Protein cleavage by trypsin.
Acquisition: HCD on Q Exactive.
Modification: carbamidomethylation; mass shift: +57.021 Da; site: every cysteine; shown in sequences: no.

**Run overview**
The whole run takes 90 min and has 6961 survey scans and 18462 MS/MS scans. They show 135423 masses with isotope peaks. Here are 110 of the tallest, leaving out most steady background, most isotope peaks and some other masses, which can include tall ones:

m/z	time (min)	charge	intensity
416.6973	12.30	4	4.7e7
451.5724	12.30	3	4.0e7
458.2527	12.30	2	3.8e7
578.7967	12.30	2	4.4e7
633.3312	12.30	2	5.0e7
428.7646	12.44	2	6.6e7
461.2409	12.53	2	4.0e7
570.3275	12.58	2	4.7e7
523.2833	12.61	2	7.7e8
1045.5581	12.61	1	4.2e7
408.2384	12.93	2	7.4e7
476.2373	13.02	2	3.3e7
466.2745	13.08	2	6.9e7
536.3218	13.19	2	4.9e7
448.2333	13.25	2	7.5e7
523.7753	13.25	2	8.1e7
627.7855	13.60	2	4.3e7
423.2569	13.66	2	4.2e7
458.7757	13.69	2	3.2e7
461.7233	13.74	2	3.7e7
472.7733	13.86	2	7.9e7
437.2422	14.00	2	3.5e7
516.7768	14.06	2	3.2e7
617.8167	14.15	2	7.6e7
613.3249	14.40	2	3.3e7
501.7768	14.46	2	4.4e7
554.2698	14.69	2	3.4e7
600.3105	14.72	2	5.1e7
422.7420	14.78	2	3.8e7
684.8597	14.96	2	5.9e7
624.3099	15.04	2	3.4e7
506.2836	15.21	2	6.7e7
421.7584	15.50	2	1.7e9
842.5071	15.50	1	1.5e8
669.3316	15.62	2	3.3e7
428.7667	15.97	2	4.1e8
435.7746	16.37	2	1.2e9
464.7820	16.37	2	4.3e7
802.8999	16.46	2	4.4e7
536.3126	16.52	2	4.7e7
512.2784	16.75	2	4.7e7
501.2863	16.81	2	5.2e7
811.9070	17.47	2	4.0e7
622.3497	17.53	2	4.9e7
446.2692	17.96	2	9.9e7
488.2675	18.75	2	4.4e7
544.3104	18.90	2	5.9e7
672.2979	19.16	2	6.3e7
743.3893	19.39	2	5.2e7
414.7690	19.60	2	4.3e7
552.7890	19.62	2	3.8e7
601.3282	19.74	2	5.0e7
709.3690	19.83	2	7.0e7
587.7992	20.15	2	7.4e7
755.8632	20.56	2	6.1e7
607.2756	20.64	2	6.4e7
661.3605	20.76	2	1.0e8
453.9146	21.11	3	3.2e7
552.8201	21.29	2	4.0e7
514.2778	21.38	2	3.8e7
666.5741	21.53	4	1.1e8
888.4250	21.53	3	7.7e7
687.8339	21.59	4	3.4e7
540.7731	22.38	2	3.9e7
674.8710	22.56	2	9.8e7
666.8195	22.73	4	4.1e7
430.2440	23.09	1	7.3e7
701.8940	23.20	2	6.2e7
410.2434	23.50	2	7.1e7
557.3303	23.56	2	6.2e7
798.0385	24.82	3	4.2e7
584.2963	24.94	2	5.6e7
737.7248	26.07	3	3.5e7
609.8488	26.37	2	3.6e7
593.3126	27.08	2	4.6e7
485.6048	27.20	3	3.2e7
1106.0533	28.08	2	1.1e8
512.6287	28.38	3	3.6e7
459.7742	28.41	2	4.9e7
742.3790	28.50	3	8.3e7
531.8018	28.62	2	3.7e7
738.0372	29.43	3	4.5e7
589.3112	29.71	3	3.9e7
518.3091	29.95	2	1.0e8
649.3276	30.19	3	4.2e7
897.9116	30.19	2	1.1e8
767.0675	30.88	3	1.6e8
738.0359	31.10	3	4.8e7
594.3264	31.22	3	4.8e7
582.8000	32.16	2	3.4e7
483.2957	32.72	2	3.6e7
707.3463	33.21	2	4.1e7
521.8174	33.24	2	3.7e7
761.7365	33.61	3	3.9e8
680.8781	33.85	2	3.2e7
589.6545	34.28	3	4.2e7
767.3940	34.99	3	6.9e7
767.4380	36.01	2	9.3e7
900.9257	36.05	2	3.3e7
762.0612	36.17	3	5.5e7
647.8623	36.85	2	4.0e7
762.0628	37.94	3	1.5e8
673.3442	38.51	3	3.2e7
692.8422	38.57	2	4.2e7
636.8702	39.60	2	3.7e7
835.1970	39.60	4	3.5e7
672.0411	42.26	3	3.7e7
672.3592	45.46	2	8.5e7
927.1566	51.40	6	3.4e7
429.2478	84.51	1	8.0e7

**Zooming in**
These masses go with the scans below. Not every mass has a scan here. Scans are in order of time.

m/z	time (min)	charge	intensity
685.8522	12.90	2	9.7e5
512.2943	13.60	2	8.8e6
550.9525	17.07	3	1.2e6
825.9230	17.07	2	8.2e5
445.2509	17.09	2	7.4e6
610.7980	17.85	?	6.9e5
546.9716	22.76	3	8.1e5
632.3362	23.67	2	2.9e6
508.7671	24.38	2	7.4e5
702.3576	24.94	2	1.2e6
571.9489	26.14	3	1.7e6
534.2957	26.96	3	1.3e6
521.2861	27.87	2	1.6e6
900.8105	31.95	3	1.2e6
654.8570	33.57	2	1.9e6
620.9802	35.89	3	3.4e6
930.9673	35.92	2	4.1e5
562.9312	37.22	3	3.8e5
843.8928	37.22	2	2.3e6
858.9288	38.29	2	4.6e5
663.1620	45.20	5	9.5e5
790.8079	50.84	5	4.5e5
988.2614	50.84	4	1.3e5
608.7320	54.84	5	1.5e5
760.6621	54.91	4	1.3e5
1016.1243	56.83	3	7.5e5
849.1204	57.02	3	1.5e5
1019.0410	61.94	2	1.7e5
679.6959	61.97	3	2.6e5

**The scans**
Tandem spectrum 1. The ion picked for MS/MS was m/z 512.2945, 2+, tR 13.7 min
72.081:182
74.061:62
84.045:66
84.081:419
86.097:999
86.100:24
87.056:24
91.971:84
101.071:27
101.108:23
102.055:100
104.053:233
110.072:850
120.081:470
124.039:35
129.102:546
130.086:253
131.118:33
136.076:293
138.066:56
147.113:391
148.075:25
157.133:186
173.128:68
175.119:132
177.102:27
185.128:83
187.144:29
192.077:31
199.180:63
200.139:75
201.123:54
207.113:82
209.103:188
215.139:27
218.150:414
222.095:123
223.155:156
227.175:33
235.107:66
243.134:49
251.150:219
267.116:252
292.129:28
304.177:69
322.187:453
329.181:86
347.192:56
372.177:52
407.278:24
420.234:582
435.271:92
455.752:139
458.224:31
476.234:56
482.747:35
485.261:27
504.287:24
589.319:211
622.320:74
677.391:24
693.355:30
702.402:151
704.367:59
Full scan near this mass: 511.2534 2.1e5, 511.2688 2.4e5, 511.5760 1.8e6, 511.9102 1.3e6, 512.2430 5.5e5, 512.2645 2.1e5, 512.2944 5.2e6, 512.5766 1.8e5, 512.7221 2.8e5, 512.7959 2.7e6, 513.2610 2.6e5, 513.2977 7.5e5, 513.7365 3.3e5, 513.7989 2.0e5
Ions assigned: 147.113 (y1); 218.150 (y2); 347.192 (y3); 476.234 (y4); 589.319 (y5); 702.402 (y6); 420.234 (y7++); 455.752 (y8++); 185.128 (b2); 322.187 (b3); 435.271 (b4); 677.391 (b6); 129.102 (y1-H2O); 130.086 (y1-NH3); 200.139 (y2-H2O); 201.123 (y2-NH3); 329.181 (y3-H2O); 458.224 (y4-H2O); 304.177 (b3-H2O); 157.133 (a2); 407.278 (a4); 199.180 (int(LL-CO)); 209.103 (int(AH)); 215.139 (int(LE-CO)); 223.155 (int(HL-CO)); 227.175 (int(LL)); 243.134 (int(LE)); 251.150 (int(HL)); 372.177 (int(LEE)); 485.261 (int(LLEE)); 84.045 (Imm-E-H2O); 84.081 (Imm-K-NH3); 86.097 (Imm-L/I); 101.108 (Imm-K); 102.055 (Imm-E); 110.072 (Imm-H)
First choice: IAHLLEEAK (99%)

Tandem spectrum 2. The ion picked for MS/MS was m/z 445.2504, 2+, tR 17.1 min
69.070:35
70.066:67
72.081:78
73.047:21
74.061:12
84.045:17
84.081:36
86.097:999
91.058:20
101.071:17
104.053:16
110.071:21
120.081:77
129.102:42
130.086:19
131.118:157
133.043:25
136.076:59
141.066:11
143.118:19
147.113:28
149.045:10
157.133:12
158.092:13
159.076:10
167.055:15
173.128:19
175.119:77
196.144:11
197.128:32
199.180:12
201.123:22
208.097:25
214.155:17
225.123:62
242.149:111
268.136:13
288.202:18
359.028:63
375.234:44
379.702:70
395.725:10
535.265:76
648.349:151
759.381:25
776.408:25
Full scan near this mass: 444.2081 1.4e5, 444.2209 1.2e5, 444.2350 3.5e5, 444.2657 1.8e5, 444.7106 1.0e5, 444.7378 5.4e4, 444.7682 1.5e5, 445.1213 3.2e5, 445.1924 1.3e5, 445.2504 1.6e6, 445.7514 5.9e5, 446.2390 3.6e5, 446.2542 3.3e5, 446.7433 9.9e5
Ions assigned: 175.119 (y1); 288.202 (y2); 375.234 (y3); 535.265 (y4); 268.136 (y4++); 648.349 (y5); 776.408 (y6); 242.149 (b2); 158.092 (y1-NH3); 759.381 (y6-NH3); 379.702 (y6-H2O++); 225.123 (b2-NH3); 214.155 (a2); 173.128 (int(SL-CO)); 201.123 (int(SL)); 84.045 (Imm-Q-NH3); 86.097 (Imm-L/I); 101.071 (Imm-Q); 133.043 (Imm-C(cam))
First choice: IQLCSLR (99%)

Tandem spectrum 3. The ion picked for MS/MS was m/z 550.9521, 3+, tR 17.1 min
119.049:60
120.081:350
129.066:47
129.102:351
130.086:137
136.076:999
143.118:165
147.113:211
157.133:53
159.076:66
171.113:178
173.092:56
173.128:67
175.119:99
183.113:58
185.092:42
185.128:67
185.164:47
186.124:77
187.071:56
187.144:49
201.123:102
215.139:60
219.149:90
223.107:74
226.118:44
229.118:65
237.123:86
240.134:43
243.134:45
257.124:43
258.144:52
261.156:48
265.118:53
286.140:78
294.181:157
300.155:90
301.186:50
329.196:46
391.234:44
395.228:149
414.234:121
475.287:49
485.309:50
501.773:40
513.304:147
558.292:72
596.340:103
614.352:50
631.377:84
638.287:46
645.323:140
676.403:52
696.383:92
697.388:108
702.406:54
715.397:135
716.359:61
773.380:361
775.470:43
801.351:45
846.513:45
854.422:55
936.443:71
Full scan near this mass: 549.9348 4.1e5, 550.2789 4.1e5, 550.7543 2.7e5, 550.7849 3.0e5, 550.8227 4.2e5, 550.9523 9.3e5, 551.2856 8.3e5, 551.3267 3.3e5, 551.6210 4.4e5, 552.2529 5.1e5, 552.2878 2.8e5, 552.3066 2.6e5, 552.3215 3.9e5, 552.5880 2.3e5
Ions assigned: 147.113 (y1); 294.181 (y2); 395.228 (y3); 558.292 (y4); 645.323 (y5); 716.359 (y6); 773.380 (y7); 936.443 (y8); 186.124 (b2); 414.234 (b4); 513.304 (b5); 614.352 (b6); 715.397 (b7); 129.102 (y1-H2O); 130.086 (y1-NH3); 596.340 (b6-H2O); 697.388 (b7-H2O); 485.309 (a5); 129.066 (int(GA)); 159.076 (int(AS)); 173.128 (int(VT-CO)); 183.113 (int(VT-H2O)); 187.071 (int(GE)); 201.123 (int(VT)); 229.118 (int(EV)); 237.123 (int(TY-CO)); 265.118 (int(TY)); 286.140 (int(GEV)); 120.081 (Imm-F); 136.076 (Imm-Y)
First choice: KGEVVTTYGASYTFK (99%)

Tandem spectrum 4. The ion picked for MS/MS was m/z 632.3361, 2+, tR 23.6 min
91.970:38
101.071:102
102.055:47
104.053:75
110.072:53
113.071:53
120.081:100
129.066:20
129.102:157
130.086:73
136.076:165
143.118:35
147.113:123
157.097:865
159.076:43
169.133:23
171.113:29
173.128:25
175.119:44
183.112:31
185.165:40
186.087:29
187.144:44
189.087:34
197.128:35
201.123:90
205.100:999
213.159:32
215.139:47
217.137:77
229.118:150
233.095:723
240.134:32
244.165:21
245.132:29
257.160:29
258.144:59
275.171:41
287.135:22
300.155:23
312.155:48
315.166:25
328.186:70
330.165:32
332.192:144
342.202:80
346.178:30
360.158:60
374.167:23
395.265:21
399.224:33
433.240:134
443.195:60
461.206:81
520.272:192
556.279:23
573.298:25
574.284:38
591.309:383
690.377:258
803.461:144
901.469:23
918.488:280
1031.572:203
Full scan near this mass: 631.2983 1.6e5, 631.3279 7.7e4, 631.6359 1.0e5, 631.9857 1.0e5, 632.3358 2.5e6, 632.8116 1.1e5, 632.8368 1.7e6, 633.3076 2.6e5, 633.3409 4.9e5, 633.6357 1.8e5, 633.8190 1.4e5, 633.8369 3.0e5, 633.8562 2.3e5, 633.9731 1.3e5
Ions assigned: 147.113 (y1); 275.171 (y2); 332.192 (y3); 433.240 (y4); 520.272 (y5); 591.309 (y6); 690.377 (y7); 803.461 (y8); 918.488 (y9); 1031.572 (y10); 233.095 (b2); 346.178 (b3); 461.206 (b4); 574.284 (b5); 129.102 (y1-H2O); 130.086 (y1-NH3); 257.160 (y2-H2O); 258.144 (y2-NH3); 315.166 (y3-NH3); 573.298 (y6-H2O); 901.469 (y9-NH3); 443.195 (b4-H2O); 556.279 (b5-H2O); 205.100 (a2); 143.118 (int(VA-CO)); 159.076 (int(AS)); 171.113 (int(VA)); 185.165 (int(LV-CO)); 186.087 (int(GQ)); 189.087 (int(ST)); 201.123 (int(ID-CO)); 213.159 (int(LV)); 217.137 (int(MI-CO)); 229.118 (int(ID)); 245.132 (int(MI)); 287.135 (int(TGQ)); 328.186 (int(DLV)); 342.202 (int(IDL)); 360.158 (int(MID)); 374.167 (int(STGQ)); 399.224 (int(DLVA)); 101.071 (Imm-Q); 104.053 (Imm-M)
First choice: TMIDLVASTGQK (99%)

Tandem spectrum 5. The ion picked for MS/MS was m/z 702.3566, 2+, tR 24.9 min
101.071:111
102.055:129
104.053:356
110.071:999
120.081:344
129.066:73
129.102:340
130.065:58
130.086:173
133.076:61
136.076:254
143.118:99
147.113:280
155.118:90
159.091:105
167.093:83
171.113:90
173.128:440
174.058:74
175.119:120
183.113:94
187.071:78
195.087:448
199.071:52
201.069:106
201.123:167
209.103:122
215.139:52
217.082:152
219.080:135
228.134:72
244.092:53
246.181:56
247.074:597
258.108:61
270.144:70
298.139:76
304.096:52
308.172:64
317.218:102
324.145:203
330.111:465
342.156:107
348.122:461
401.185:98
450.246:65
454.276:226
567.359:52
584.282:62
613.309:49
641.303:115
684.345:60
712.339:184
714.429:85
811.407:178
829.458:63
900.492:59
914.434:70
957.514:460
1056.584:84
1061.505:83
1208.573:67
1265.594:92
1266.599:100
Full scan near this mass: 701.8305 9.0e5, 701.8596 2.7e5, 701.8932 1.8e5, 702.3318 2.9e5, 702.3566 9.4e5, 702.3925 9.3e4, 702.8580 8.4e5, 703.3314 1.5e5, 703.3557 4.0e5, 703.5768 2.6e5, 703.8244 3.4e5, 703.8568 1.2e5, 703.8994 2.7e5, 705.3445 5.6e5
Ions assigned: 147.113 (y1); 246.181 (y2); 317.218 (y3); 454.276 (y4); 567.359 (y5); 714.429 (y6); 829.458 (y7); 900.492 (y8); 957.514 (y9); 1056.584 (y10); 247.074 (b2); 348.122 (b3); 129.102 (y1-H2O); 130.086 (y1-NH3); 330.111 (b3-H2O); 219.080 (a2); 101.071 (int(GA-CO)); 129.066 (int(GA)); 143.118 (int(AV-CO)); 171.113 (int(AV)); 173.128 (int(TV-CO)); 183.113 (int(TV-H2O)); 187.071 (int(AD)); 199.071 (int(DT-H2O)); 201.123 (int(TV)); 209.103 (int(HA)); 217.082 (int(DT)); 228.134 (int(VGA)); 244.092 (int(GAD)); 308.172 (int(HAV)); 104.053 (Imm-M); 110.071 (Imm-H); 120.081 (Imm-F)
First choice: MDTVGADFLHAVK (99%)
Probable co-eluting peptide: HGFFATYEAFGR [z=2] - 175.119 (y1); 195.087 (b2); 342.156 (b3); 450.246 (y4); 914.434 (y8); 1061.505 (y9); 1208.573 (y10); 1265.594 (y11)

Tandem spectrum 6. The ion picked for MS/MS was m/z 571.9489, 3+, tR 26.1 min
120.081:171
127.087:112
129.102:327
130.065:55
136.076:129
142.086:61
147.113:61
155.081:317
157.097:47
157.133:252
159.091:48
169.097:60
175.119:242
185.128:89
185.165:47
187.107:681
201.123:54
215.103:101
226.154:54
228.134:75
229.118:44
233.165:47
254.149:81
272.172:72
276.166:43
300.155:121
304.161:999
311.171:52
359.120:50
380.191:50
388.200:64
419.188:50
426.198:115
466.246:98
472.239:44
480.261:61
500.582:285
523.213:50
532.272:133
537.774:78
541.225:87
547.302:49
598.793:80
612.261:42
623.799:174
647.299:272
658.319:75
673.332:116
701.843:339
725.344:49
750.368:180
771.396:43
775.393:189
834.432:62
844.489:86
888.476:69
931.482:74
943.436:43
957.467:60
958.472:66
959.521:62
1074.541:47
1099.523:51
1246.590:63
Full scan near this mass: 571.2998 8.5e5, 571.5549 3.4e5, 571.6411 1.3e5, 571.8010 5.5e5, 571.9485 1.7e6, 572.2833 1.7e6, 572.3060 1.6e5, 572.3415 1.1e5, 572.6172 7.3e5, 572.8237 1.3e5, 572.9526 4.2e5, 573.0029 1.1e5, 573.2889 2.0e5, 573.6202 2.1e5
Ions assigned: 175.119 (y1); 304.161 (y2); 419.188 (y3); 532.272 (y4); 647.299 (y5); 775.393 (y6); 388.200 (y6++); 888.476 (y7); 959.521 (y8); 480.261 (y8++); 1074.541 (y9); 537.774 (y9++); 1246.590 (y11); 623.799 (y11++); 673.332 (y12++); 701.843 (y13++); 750.368 (y14++); 500.582 (y14+++); 215.103 (b2); 187.107 (a2); 127.087 (int(PG-CO)); 129.102 (int(GV-CO)); 155.081 (int(PG)); 157.097 (int(GV)); 157.133 (int(AL-CO)); 185.128 (int(AL)); 201.123 (int(DL-CO)); 229.118 (int(DL)); 254.149 (int(VPG)); 300.155 (int(DAL)); 311.171 (int(PGVG)); 359.120 (int(GDDA)); 426.198 (int(PGVGD)); 472.239 (int(KDLD)); 541.225 (int(PGVGDD))
First choice: DVPGVGDDALKDLDER (99%)

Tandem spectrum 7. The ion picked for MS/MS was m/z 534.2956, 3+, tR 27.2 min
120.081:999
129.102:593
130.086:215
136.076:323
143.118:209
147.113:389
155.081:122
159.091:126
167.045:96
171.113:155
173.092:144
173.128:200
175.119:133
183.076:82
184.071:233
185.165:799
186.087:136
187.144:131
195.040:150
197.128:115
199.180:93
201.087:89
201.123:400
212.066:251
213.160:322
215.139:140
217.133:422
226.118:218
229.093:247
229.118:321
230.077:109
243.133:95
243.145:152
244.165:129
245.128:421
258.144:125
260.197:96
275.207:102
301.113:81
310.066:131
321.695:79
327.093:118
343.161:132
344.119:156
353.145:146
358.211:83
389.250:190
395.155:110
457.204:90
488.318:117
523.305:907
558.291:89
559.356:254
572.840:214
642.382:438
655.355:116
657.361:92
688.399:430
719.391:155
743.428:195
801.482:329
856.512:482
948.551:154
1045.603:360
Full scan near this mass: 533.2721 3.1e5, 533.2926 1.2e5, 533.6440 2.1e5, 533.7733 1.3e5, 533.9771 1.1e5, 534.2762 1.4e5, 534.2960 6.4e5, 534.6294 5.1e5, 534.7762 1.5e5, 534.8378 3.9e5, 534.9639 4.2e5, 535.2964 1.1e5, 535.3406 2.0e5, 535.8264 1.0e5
Ions assigned: 147.113 (y1); 275.207 (y2); 389.250 (y3); 488.318 (y4); 559.356 (y5); 688.399 (y6); 801.482 (y7); 948.551 (y8); 1045.603 (y9); 523.305 (y9++); 572.840 (y10++); 229.093 (b2); 344.119 (b3); 457.204 (b4); 129.102 (y1-H2O); 130.086 (y1-NH3); 212.066 (b2-NH3); 327.093 (b3-NH3); 343.161 (int(NDI)); 358.211 (int(PFI)); 558.291 (int(PFIEA)); 657.361 (int(PFIEAV)); 120.081 (Imm-F)
First choice: NNDIVPFIEAVNKK (99%)

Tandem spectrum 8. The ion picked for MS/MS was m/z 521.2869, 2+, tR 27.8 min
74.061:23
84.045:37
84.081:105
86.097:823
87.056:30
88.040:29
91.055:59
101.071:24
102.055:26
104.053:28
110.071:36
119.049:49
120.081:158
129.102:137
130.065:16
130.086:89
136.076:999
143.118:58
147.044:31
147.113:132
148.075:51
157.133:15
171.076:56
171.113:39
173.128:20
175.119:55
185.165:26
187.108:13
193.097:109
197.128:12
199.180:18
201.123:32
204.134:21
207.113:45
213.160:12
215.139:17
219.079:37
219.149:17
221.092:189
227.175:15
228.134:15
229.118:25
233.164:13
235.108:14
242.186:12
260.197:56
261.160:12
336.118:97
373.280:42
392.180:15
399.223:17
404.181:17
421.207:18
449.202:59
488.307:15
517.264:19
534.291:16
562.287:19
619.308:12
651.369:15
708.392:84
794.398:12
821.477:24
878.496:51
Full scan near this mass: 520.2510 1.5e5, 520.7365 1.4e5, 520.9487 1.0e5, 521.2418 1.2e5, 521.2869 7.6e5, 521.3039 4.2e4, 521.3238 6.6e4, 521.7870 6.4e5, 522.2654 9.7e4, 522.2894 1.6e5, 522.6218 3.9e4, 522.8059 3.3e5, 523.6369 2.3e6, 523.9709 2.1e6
Ions assigned: 147.113 (y1); 260.197 (y2); 373.280 (y3); 488.307 (y4); 651.369 (y5); 708.392 (y6); 821.477 (y7); 878.496 (y8); 221.092 (b2); 129.102 (y1-H2O); 130.086 (y1-NH3); 242.186 (y2-H2O); 193.097 (a2); 143.118 (int(GL-CO)); 171.113 (int(GL)); 199.180 (int(LI-CO)); 201.123 (int(DL-CO)); 227.175 (int(LI)); 228.134 (int(GLG)); 229.118 (int(DL)); 336.118 (int(GYD)); 392.180 (int(YDL)); 449.202 (int(LGYD)); 84.081 (Imm-K-NH3); 86.097 (Imm-L/I); 88.040 (Imm-D); 136.076 (Imm-Y)
First choice: YGLGYDLIK (99%)

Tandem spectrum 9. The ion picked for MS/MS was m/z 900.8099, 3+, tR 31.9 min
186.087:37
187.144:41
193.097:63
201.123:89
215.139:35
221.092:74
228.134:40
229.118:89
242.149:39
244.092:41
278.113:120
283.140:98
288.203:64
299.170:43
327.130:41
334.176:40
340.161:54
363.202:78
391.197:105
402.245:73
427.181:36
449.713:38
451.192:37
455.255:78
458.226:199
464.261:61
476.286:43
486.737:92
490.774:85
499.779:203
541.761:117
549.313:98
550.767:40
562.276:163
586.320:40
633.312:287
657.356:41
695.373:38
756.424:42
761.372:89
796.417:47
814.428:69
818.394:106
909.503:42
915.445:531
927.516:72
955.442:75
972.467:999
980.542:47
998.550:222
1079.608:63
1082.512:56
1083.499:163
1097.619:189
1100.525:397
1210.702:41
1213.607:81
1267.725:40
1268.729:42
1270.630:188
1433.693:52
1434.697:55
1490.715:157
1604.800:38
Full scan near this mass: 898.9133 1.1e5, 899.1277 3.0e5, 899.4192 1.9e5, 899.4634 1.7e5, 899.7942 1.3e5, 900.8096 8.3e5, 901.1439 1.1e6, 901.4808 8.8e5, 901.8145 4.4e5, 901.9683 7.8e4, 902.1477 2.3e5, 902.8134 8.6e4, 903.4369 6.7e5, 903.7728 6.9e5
Ions assigned: 288.203 (y2); 402.245 (y3); 562.276 (y4); 633.312 (y5); 761.372 (y6); 818.394 (y7); 915.445 (y8); 458.226 (y8++); 972.467 (y9); 486.737 (y9++); 1100.525 (y10); 550.767 (y10++); 1213.607 (y11); 1270.630 (y12); 1433.693 (y13); 1490.715 (y14); 229.118 (b2); 814.428 (b7); 927.516 (b8); 464.261 (b8++); 998.550 (b9); 499.779 (b9++); 1097.619 (b10); 549.313 (b10++); 1210.702 (b11); 1267.725 (b12); 449.713 (y8-NH3++); 955.442 (y9-NH3); 1083.499 (y10-NH3); 695.373 (b6-H2O); 796.417 (b7-H2O); 909.503 (b8-H2O); 455.255 (b8-H2O++); 980.542 (b9-H2O); 490.774 (b9-H2O++); 1079.608 (b10-H2O); 201.123 (a2); 186.087 (int(QG)); 187.144 (int(TI-CO)); 193.097 (int(GY-CO)); 215.139 (int(TI)); 221.092 (int(GY)); 228.134 (int(NL)); 242.149 (int(IQ)); 244.092 (int(NE)); 278.113 (int(GYG)); 283.140 (int(QGP)); 299.170 (int(GIQ)); 334.176 (int(IGY)); 340.161 (int(QGPG)); 391.197 (int(IGYG)); 1268.729 (b12 M+1); 1434.697 (y13 M+1)
First choice: EVLKNETIAVIGYGIQGPGQACNLR (99%)

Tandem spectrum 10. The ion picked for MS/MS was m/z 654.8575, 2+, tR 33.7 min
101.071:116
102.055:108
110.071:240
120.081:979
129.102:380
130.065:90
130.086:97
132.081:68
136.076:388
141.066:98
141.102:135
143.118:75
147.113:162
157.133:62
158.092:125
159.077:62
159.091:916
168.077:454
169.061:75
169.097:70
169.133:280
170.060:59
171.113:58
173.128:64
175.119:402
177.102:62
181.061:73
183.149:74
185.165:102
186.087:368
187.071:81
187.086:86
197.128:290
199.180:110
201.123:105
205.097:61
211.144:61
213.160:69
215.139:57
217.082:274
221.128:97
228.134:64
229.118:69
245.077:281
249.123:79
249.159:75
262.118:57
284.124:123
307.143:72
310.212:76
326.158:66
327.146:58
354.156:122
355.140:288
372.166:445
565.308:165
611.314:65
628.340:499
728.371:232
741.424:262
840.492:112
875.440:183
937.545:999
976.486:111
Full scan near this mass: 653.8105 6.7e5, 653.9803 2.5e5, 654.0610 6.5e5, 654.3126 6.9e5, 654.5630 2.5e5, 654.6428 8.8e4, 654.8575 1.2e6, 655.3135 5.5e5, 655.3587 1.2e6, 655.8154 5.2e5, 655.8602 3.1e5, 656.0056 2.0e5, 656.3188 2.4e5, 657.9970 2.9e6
Ions assigned: 175.119 (y1); 628.340 (y5); 741.424 (y6); 840.492 (y7); 937.545 (y8); 186.087 (b2); 372.166 (b3); 611.314 (y5-NH3); 168.077 (b2-H2O); 169.061 (b2-NH3); 354.156 (b3-H2O); 355.140 (b3-NH3); 101.071 (a1); 158.092 (a2); 169.133 (int(PV-CO)); 183.149 (int(LP-CO)); 185.165 (int(VL-CO)); 197.128 (int(PV)); 211.144 (int(LP)); 213.160 (int(VL)); 310.212 (int(PVL)); 159.091 (Imm-W)
First choice: QGWPVLPLQDR (99%)

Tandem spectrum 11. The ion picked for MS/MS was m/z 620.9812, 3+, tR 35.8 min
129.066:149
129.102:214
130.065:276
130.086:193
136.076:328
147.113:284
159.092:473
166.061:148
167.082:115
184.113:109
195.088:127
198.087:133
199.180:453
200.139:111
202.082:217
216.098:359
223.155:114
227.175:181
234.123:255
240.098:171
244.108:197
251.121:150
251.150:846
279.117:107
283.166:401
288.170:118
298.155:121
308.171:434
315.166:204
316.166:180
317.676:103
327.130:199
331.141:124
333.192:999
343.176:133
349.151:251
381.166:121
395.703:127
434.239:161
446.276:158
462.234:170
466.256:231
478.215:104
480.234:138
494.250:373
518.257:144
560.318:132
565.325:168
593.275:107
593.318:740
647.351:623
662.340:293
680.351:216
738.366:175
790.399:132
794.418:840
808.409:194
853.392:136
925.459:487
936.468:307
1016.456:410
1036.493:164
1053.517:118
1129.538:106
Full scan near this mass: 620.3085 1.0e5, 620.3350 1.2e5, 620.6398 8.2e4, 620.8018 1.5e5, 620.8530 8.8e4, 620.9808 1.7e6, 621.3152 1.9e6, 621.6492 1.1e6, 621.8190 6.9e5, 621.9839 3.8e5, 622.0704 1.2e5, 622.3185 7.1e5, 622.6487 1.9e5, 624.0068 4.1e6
Ions assigned: 147.113 (y1); 333.192 (y2); 446.276 (y3); 560.318 (y4); 647.351 (y5); 794.418 (y6); 925.459 (y7); 1053.517 (y8); 251.150 (b2); 308.171 (b3); 494.250 (b4); 593.318 (b5); 680.351 (b6); 808.409 (b7); 936.468 (b8); 129.102 (y1-H2O); 130.086 (y1-NH3); 316.166 (y2-NH3); 1036.493 (y8-NH3); 518.257 (y8-H2O++); 662.340 (b6-H2O); 790.399 (b7-H2O); 395.703 (b7-H2O++); 223.155 (a2); 466.256 (a4); 565.325 (a5); 195.088 (int(HG)); 198.087 (int(SQ-H2O)); 202.082 (int(SN)); 216.098 (int(SQ)); 244.108 (int(GW)); 251.121 (int(MF-CO)); 279.117 (int(MF)); 315.166 (int(VSQ)); 331.141 (int(FSN-H2O)); 343.176 (int(GWV)); 349.151 (int(FSN)); 381.166 (int(HGW)); 462.234 (int(FSNI)); 480.234 (int(HGWV)); 159.092 (Imm-W)
First choice: LHGWVSQQMFSNIWK (99%)

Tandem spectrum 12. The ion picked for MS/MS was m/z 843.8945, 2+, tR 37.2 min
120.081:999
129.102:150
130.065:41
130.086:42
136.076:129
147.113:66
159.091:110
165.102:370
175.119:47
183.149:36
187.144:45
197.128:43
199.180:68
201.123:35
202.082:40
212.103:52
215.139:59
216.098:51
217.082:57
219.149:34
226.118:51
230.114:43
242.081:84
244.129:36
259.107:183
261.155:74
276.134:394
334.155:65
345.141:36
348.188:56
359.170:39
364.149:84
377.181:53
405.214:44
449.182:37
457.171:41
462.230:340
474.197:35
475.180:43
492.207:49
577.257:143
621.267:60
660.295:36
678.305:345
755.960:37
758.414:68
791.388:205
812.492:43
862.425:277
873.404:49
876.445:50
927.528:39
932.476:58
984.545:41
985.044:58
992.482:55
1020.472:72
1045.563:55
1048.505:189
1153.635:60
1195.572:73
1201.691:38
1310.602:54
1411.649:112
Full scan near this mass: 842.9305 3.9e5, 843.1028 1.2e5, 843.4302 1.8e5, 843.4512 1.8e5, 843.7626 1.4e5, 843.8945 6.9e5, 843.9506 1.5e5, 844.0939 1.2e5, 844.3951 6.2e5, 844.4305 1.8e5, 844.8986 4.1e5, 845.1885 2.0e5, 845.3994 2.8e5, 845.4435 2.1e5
Ions assigned: 147.113 (y1); 261.155 (y2); 348.188 (y3); 462.230 (y5); 577.257 (y6); 678.305 (y7); 791.388 (y8); 862.425 (y9); 1048.505 (y10); 1195.572 (y11); 1310.602 (y12); 1411.649 (y13); 276.134 (b2); 377.181 (b3); 492.207 (b4); 129.102 (y1-H2O); 130.086 (y1-NH3); 244.129 (y2-NH3); 660.295 (y7-H2O); 259.107 (b2-NH3); 359.170 (b3-H2O); 474.197 (b4-H2O); 475.180 (b4-NH3); 621.267 (b5-H2O); 187.144 (int(IT-CO)); 197.128 (int(IT-H2O)); 202.082 (int(SN)); 212.103 (int(QT-H2O)); 215.139 (int(IT)); 217.082 (int(TD)); 230.114 (int(QT)); 334.155 (int(FW)); 345.141 (int(QTD)); 364.149 (int(TDF)); 449.182 (int(DFW)); 120.081 (Imm-F); 159.091 (Imm-W)
First choice: FQTDFWAITDGGSNK (99%)

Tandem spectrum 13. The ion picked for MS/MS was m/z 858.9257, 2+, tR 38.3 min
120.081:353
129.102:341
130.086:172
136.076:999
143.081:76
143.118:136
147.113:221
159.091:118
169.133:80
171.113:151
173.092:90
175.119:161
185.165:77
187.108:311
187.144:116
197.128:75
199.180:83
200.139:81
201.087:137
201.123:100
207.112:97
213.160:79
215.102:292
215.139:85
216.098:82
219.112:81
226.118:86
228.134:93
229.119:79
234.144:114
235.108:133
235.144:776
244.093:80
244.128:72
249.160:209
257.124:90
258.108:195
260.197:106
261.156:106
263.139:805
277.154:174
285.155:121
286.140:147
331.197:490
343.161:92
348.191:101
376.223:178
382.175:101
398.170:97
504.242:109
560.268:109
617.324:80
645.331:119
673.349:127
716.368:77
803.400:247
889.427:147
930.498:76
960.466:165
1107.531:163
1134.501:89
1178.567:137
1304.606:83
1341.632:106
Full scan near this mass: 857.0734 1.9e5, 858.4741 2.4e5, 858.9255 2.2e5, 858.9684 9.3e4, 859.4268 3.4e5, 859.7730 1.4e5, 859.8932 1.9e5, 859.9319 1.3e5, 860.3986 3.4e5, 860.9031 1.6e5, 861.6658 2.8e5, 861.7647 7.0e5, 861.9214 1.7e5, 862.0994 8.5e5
Ions assigned: 147.113 (y1); 234.144 (y2); 331.197 (y3); 560.268 (y5); 673.349 (y6); 889.427 (y8); 960.466 (y9); 1107.531 (y10); 1178.567 (y11); 1341.632 (y12); 263.139 (b2); 376.223 (b3); 129.102 (y1-H2O); 130.086 (y1-NH3); 235.144 (a2); 173.092 (int(AT)); 185.165 (int(VL-CO)); 200.139 (int(LN-CO)); 201.123 (int(DL-CO)); 207.112 (int(YA-CO)); 213.160 (int(VL)); 219.112 (int(AF)); 228.134 (int(LN)); 229.119 (int(DL)); 235.108 (int(YA)); 249.160 (int(LY-CO)); 277.154 (int(LY)); 343.161 (int(DLN)); 348.191 (int(LYA)); 382.175 (int(YAF)); 120.081 (Imm-F); 136.076 (Imm-Y)
First choice: YVLYAFATDLNDPSK (50%); else YVIYAFATDLNDPSK (50%)
I/L variants: identical fragment masses.

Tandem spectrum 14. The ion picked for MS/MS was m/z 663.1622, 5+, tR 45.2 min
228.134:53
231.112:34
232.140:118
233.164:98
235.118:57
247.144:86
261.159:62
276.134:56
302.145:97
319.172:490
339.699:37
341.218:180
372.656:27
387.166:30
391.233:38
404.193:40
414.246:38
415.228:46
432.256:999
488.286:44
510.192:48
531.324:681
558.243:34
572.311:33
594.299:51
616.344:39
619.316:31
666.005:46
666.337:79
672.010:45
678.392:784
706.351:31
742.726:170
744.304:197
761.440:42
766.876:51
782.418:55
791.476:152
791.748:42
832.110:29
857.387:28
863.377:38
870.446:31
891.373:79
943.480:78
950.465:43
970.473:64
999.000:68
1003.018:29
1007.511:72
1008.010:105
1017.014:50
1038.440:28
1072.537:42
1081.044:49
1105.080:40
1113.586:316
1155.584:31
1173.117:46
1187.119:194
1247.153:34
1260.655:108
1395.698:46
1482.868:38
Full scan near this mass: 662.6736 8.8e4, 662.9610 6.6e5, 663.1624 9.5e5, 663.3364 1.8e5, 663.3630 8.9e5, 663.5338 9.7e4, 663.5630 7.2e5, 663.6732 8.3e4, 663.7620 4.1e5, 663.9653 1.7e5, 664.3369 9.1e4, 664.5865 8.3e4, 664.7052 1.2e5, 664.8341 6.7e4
Ions assigned: nothing assigned
First choice: none found

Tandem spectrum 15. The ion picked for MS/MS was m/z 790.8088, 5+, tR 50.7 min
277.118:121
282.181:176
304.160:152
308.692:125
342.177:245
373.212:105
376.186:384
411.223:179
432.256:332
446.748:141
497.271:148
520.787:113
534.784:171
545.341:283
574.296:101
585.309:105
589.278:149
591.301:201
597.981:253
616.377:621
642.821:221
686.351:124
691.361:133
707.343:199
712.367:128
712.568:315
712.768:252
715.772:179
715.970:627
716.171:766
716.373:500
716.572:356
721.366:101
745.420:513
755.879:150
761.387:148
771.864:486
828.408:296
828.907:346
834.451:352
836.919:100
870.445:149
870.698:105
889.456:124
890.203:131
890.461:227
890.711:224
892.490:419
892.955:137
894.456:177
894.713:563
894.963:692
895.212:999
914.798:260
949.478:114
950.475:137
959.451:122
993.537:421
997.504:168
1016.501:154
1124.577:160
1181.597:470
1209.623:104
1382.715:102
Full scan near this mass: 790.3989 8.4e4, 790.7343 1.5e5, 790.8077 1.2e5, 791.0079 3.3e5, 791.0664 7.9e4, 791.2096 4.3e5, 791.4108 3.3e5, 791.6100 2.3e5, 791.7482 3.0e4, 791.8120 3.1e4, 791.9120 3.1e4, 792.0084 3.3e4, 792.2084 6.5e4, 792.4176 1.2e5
Ions assigned: 304.160 (y2); 432.256 (y3); 545.341 (y4); 616.377 (y5); 308.692 (y5++); 745.420 (y6); 373.212 (y6++); 892.490 (y7); 446.748 (y7++); 993.537 (y8); 497.271 (y8++); 1124.577 (y9); 1181.597 (y10); 591.301 (y10++); 691.361 (y12++); 755.879 (y13++); 597.981 (y16+++); 715.772 (y31^5); 761.387 (y33^5); 376.186 (b3); 949.478 (b8); 1209.623 (b10); 959.451 (b16++); 282.181 (int(PLA)); 411.223 (int(PLAE)); 574.296 (int(PPLHE)); 721.366 (int(PPLHEF)); 715.970 (y31^5 M+1); 716.171 (y31^5 M+2); 716.373 (y31^5 M+3); 950.475 (b8 M+1)
First choice: FLDPPLHEFLPHTDEEIKPLAESLGMTFEALKER (90%)

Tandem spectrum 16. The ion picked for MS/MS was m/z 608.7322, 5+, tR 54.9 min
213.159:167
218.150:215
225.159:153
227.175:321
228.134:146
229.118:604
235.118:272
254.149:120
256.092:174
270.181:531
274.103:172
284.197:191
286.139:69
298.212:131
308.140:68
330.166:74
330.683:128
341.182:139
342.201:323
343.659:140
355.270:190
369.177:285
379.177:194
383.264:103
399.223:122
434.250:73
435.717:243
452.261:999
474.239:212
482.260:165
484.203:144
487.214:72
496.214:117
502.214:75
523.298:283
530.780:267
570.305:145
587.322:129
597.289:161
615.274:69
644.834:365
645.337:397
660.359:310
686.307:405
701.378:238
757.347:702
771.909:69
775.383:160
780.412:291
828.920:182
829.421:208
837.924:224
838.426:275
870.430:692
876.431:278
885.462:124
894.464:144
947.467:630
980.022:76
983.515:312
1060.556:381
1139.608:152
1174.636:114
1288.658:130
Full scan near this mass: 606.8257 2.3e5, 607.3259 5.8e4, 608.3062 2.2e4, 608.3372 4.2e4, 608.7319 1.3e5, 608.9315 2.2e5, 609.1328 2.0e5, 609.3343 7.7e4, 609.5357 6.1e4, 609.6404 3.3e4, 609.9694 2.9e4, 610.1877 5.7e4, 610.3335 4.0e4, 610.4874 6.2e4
Ions assigned: 218.150 (y2); 452.261 (y4); 523.298 (y5); 660.359 (y6); 330.683 (y6++); 775.383 (y7); 876.431 (y8); 947.467 (y9); 474.239 (y9++); 1060.556 (y10); 530.780 (y10++); 587.322 (y11++); 1288.658 (y12); 644.834 (y12++); 701.378 (y13++); 780.412 (y15++); 837.924 (y16++); 894.464 (y17++); 487.214 (b4); 615.274 (b5); 308.140 (b5++); 686.307 (b6); 343.659 (b6++); 757.347 (b7); 379.177 (b7++); 870.430 (b8); 435.717 (b8++); 983.515 (b9); 1139.608 (b11); 570.305 (b11++); 434.250 (y4-H2O); 828.920 (y16-H2O++); 885.462 (y17-H2O++); 213.159 (int(LV)); 227.175 (int(LL)); 229.118 (int(LD)); 235.118 (int(PH)); 256.092 (int(DGT-H2O)); 270.181 (int(LVG)); 274.103 (int(DGT)); 284.197 (int(GLL)); 286.139 (int(LDG)); 298.212 (int(ALL)); 330.166 (int(TID)); 342.201 (int(LLD)); 383.264 (int(LLVG)); 399.223 (int(GLLD)); 645.337 (y12++ M+1); 829.421 (y16-H2O++ M+1); 838.426 (y16++ M+1)
First choice: NKEDQAALLVGLLDGTIDLIATDHAPHAK (99%)

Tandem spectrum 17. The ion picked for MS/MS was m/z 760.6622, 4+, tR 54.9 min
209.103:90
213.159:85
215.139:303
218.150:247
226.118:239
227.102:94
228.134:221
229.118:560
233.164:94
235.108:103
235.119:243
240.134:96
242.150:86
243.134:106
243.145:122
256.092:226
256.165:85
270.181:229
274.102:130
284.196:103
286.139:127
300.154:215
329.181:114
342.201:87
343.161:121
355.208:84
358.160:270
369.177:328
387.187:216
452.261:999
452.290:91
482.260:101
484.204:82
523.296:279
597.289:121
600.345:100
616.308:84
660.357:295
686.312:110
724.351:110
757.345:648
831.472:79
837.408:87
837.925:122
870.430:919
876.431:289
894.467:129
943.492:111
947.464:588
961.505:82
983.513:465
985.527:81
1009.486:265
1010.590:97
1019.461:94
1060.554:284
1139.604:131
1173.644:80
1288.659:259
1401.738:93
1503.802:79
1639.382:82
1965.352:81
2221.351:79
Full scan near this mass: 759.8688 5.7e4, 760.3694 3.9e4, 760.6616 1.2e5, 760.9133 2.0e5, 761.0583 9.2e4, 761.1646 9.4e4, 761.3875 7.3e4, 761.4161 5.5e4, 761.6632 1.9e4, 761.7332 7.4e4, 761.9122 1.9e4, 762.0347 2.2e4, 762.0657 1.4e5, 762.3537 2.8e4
Same neutral mass as scan 16, in a different charge state and at about the same time. Shared peaks include that scan's y5, y6, y8, y9, y10, y12, y16++ and y17++.
Ions assigned: 218.150 (y2); 355.208 (y3); 452.261 (y4); 523.296 (y5); 660.357 (y6); 876.431 (y8); 947.464 (y9); 1060.554 (y10); 1173.644 (y11); 1288.659 (y12); 1401.738 (y13); 837.925 (y16++); 894.467 (y17++); 243.145 (b2); 686.312 (b6); 757.345 (b7); 870.430 (b8); 983.513 (b9); 1139.604 (b11); 226.118 (b2-NH3); 235.108 (b4-H2O++); 209.103 (int(HA)); 213.159 (int(LV)); 215.139 (int(TI)); 229.118 (int(LD)); 235.119 (int(PH)); 256.092 (int(DGT-H2O)); 256.165 (int(AAL)); 270.181 (int(LVG)); 274.102 (int(DGT)); 284.196 (int(GLL)); 286.139 (int(LDG)); 342.201 (int(LLD)); 387.187 (int(LDGT))
First choice: NKEDQAALLVGLLDGTIDLIATDHAPHAK (99%)

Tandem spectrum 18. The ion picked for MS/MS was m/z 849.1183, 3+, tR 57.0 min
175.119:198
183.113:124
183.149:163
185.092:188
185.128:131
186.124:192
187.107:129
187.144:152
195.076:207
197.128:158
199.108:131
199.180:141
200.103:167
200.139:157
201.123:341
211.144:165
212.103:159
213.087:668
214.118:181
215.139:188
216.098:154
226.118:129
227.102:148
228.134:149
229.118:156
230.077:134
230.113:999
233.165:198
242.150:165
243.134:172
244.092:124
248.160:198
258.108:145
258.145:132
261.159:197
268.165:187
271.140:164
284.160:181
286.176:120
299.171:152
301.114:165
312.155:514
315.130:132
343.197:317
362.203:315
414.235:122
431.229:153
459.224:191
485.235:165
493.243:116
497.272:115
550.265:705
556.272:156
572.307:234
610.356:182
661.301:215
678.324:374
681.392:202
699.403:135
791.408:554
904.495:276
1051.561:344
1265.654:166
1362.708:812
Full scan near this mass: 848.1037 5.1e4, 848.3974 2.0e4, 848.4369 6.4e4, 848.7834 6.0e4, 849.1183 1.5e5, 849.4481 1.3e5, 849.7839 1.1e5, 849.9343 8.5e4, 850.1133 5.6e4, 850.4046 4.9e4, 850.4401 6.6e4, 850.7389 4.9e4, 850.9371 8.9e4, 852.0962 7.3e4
Ions assigned: nothing assigned
First choice: no reliable match

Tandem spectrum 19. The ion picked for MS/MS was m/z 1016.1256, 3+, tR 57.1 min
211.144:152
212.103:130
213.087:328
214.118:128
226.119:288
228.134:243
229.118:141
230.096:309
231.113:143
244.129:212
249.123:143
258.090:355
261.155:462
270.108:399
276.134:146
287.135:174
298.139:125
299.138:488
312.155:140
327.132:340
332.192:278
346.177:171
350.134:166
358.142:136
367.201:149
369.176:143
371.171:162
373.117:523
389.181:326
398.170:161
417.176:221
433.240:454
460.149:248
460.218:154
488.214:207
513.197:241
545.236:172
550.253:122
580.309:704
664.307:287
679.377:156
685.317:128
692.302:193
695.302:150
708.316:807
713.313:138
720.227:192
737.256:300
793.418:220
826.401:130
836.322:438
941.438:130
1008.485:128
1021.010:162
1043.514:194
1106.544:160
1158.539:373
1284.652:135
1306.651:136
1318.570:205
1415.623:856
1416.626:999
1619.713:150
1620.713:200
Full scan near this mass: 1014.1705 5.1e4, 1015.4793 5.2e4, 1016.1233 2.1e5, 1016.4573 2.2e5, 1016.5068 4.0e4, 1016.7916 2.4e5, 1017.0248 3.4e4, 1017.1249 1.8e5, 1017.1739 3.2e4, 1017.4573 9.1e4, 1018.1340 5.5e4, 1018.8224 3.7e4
Ions assigned: 261.155 (y2); 332.192 (y3); 433.240 (y4); 580.309 (y5); 679.377 (y6); 793.418 (y7); 1043.514 (y9); 1158.539 (y10); 1318.570 (y11); 1415.623 (y12); 708.316 (y12++); 1619.713 (y14); 327.132 (b2); 398.170 (b3); 513.197 (b4); 713.313 (b6); 826.401 (b7); 244.129 (y2-NH3); 695.302 (b6-H2O); 299.138 (a2); 685.317 (a6); 212.103 (int(NP)); 213.087 (int(PD)); 214.118 (int(NV)); 228.134 (int(LN)); 230.096 (int(PC-CO)); 231.113 (int(FT-H2O)); 249.123 (int(FT)); 258.090 (int(PC)); 270.108 (int(PDG)); 276.134 (int(GFA)); 287.135 (int(TAN)); 350.134 (int(YAD)); 373.117 (int(PCD)); 417.176 (int(PDGF)); 460.149 (int(PCDS)); 488.214 (int(PDGFA)); 545.236 (int(PDGFAG)); 737.256 (int(PCDSYN)); 1416.626 (y12 M+1); 1620.713 (y14 M+1)
First choice: YYADSILNPDGFAGFPCDSYNVFTANK (99%)

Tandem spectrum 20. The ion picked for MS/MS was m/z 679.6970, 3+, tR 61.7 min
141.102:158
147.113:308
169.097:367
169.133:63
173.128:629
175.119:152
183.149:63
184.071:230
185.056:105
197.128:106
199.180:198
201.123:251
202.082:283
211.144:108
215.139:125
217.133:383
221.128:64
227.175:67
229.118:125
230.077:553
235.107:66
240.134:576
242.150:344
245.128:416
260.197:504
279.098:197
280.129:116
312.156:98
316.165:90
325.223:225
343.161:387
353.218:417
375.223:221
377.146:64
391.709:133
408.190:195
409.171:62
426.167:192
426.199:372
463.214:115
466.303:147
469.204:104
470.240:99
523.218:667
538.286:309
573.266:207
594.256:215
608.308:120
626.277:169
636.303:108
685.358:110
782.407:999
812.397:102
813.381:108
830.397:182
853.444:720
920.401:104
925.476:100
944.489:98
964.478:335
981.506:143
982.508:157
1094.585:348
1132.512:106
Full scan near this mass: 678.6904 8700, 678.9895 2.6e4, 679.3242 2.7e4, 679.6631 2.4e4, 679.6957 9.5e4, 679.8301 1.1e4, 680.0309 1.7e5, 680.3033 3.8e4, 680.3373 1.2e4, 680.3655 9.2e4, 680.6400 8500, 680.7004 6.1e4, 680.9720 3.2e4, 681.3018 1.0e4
Ions assigned: 147.113 (y1); 260.197 (y2); 375.223 (y3); 538.286 (y4); 685.358 (y5); 782.407 (y6); 391.709 (y6++); 853.444 (y7); 981.506 (y8); 1094.585 (y9); 230.077 (b2); 343.161 (b3); 830.397 (b8); 964.478 (y8-NH3); 426.199 (b4-H2O); 573.266 (b5-H2O); 812.397 (b8-H2O); 813.381 (b8-NH3); 925.476 (b9-H2O); 202.082 (a2); 141.102 (int(PA-CO)); 169.097 (int(PA)); 197.128 (int(LT-H2O)); 199.180 (int(IL-CO)); 201.123 (int(DL-CO)); 215.139 (int(LT)); 217.133 (int(FP-CO)); 227.175 (int(IL)); 229.118 (int(DL)); 240.134 (int(PAA)); 242.150 (int(LQ)); 245.128 (int(FP)); 279.098 (int(YD)); 316.165 (int(FPA)); 353.218 (int(PAAI)); 408.190 (int(PFY)); 426.167 (int(FYD)); 466.303 (int(PAAIL)); 523.218 (int(PFYD)); 636.303 (int(PFYDL)); 982.508 (y8 M+1)
First choice: NDLTFPAAILQAPFYDLK (99%)

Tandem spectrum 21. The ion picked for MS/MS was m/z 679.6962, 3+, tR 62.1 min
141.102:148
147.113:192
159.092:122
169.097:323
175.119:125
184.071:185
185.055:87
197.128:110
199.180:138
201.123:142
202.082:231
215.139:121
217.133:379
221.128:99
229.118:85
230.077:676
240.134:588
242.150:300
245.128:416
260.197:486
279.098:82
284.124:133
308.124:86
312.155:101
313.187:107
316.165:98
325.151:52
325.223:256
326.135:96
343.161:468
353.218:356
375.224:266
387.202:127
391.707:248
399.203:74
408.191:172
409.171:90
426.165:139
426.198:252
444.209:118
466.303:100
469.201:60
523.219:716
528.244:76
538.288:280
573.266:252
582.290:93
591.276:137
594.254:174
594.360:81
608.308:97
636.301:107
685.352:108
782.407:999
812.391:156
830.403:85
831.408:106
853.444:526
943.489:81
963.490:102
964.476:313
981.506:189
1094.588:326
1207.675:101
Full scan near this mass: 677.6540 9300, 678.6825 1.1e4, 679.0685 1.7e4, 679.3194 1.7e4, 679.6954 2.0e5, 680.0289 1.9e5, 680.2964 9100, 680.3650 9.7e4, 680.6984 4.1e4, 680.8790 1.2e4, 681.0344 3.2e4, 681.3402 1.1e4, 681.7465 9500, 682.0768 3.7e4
The same precursor as scan 20 and at about the same time. Shared peaks include scan 20's y3, y4, y5, y6, y6++, y7, y8 and y9.
Ions assigned: 147.113 (y1); 260.197 (y2); 375.224 (y3); 538.288 (y4); 685.352 (y5); 782.407 (y6); 391.707 (y6++); 853.444 (y7); 981.506 (y8); 1094.588 (y9); 1207.675 (y10); 230.077 (b2); 343.161 (b3); 444.209 (b4); 591.276 (b5); 830.403 (b8); 943.489 (b9); 963.490 (y8-H2O); 964.476 (y8-NH3); 325.151 (b3-H2O); 326.135 (b3-NH3); 426.198 (b4-H2O); 573.266 (b5-H2O); 812.391 (b8-H2O); 202.082 (a2); 141.102 (int(PA-CO)); 169.097 (int(PA)); 197.128 (int(LT-H2O)); 201.123 (int(DL-CO)); 215.139 (int(LT)); 217.133 (int(FP-CO)); 229.118 (int(DL)); 240.134 (int(PAA)); 242.150 (int(LQ)); 245.128 (int(FP)); 279.098 (int(YD)); 313.187 (int(LQA)); 316.165 (int(FPA)); 353.218 (int(PAAI)); 387.202 (int(FPAA)); 408.191 (int(PFY)); 426.165 (int(FYD)); 466.303 (int(PAAIL)); 523.219 (int(PFYD)); 594.360 (int(PAAILQ)); 636.301 (int(PFYDL))
First choice: NDLTFPAAILQAPFYDLK (99%)

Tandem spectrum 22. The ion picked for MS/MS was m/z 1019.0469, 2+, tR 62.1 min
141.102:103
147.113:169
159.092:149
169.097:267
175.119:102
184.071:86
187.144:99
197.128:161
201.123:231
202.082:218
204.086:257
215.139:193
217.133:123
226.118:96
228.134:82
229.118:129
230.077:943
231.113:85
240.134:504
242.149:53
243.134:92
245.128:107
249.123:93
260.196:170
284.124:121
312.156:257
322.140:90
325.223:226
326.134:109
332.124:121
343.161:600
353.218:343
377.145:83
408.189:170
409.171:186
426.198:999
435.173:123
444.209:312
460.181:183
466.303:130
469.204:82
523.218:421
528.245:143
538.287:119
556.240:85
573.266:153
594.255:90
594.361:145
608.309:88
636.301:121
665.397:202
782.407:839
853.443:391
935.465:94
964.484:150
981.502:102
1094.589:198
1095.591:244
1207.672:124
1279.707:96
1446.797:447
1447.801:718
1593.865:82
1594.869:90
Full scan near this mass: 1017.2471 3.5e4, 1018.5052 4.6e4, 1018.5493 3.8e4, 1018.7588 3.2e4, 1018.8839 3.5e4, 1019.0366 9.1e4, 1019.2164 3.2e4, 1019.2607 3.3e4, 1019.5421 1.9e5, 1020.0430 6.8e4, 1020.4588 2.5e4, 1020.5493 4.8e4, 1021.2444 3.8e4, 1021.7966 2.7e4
Same neutral mass as scan 20, in a different charge state and at about the same time. Recurring here: scan 20's b3, y1, y2, y4, y6, y7, y8 and y9.
Ions assigned: 147.113 (y1); 260.196 (y2); 538.287 (y4); 782.407 (y6); 853.443 (y7); 981.502 (y8); 1094.589 (y9); 1207.672 (y10); 1446.797 (y13); 1593.865 (y14); 230.077 (b2); 343.161 (b3); 444.209 (b4); 964.484 (y8-NH3); 326.134 (b3-NH3); 426.198 (b4-H2O); 573.266 (b5-H2O); 202.082 (a2); 141.102 (int(PA-CO)); 169.097 (int(PA)); 187.144 (int(LT-CO)); 197.128 (int(LT-H2O)); 201.123 (int(DL-CO)); 215.139 (int(LT)); 217.133 (int(FP-CO)); 229.118 (int(DL)); 231.113 (int(TF-H2O)); 240.134 (int(PAA)); 242.149 (int(LQ)); 245.128 (int(FP)); 249.123 (int(TF)); 353.218 (int(PAAI)); 408.189 (int(PFY)); 466.303 (int(PAAIL)); 523.218 (int(PFYD)); 594.361 (int(PAAILQ)); 636.301 (int(PFYDL)); 1095.591 (y9 M+1); 1447.801 (y13 M+1); 1594.869 (y14 M+1)
First choice: NDLTFPAAILQAPFYDLK (90%)

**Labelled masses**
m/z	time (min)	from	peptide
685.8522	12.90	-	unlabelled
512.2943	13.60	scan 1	IAHLLEEAK
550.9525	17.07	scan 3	KGEVVTTYGASYTFK
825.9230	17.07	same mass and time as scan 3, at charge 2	KGEVVTTYGASYTFK
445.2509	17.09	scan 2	IQLCSLR
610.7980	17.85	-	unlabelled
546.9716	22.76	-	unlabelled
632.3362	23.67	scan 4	TMIDLVASTGQK
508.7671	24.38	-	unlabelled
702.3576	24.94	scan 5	MDTVGADFLHAVK
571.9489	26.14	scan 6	DVPGVGDDALKDLDER
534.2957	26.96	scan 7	NNDIVPFIEAVNKK
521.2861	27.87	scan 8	YGLGYDLIK
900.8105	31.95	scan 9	EVLKNETIAVIGYGIQGPGQACNLR
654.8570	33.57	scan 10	QGWPVLPLQDR
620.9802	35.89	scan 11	LHGWVSQQMFSNIWK
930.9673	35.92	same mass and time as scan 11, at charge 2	LHGWVSQQMFSNIWK
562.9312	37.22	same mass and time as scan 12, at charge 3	FQTDFWAITDGGSNK
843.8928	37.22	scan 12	FQTDFWAITDGGSNK
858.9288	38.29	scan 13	YVLYAFATDLNDPSK (I or L uncertain)
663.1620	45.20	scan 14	unlabelled
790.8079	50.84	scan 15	FLDPPLHEFLPHTDEEIKPLAESLGMTFEALKER
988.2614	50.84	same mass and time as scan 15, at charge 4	FLDPPLHEFLPHTDEEIKPLAESLGMTFEALKER
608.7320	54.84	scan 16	NKEDQAALLVGLLDGTIDLIATDHAPHAK
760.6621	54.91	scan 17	NKEDQAALLVGLLDGTIDLIATDHAPHAK
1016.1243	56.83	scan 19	YYADSILNPDGFAGFPCDSYNVFTANK
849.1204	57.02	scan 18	unlabelled
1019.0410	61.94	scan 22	NDLTFPAAILQAPFYDLK
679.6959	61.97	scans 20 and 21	NDLTFPAAILQAPFYDLK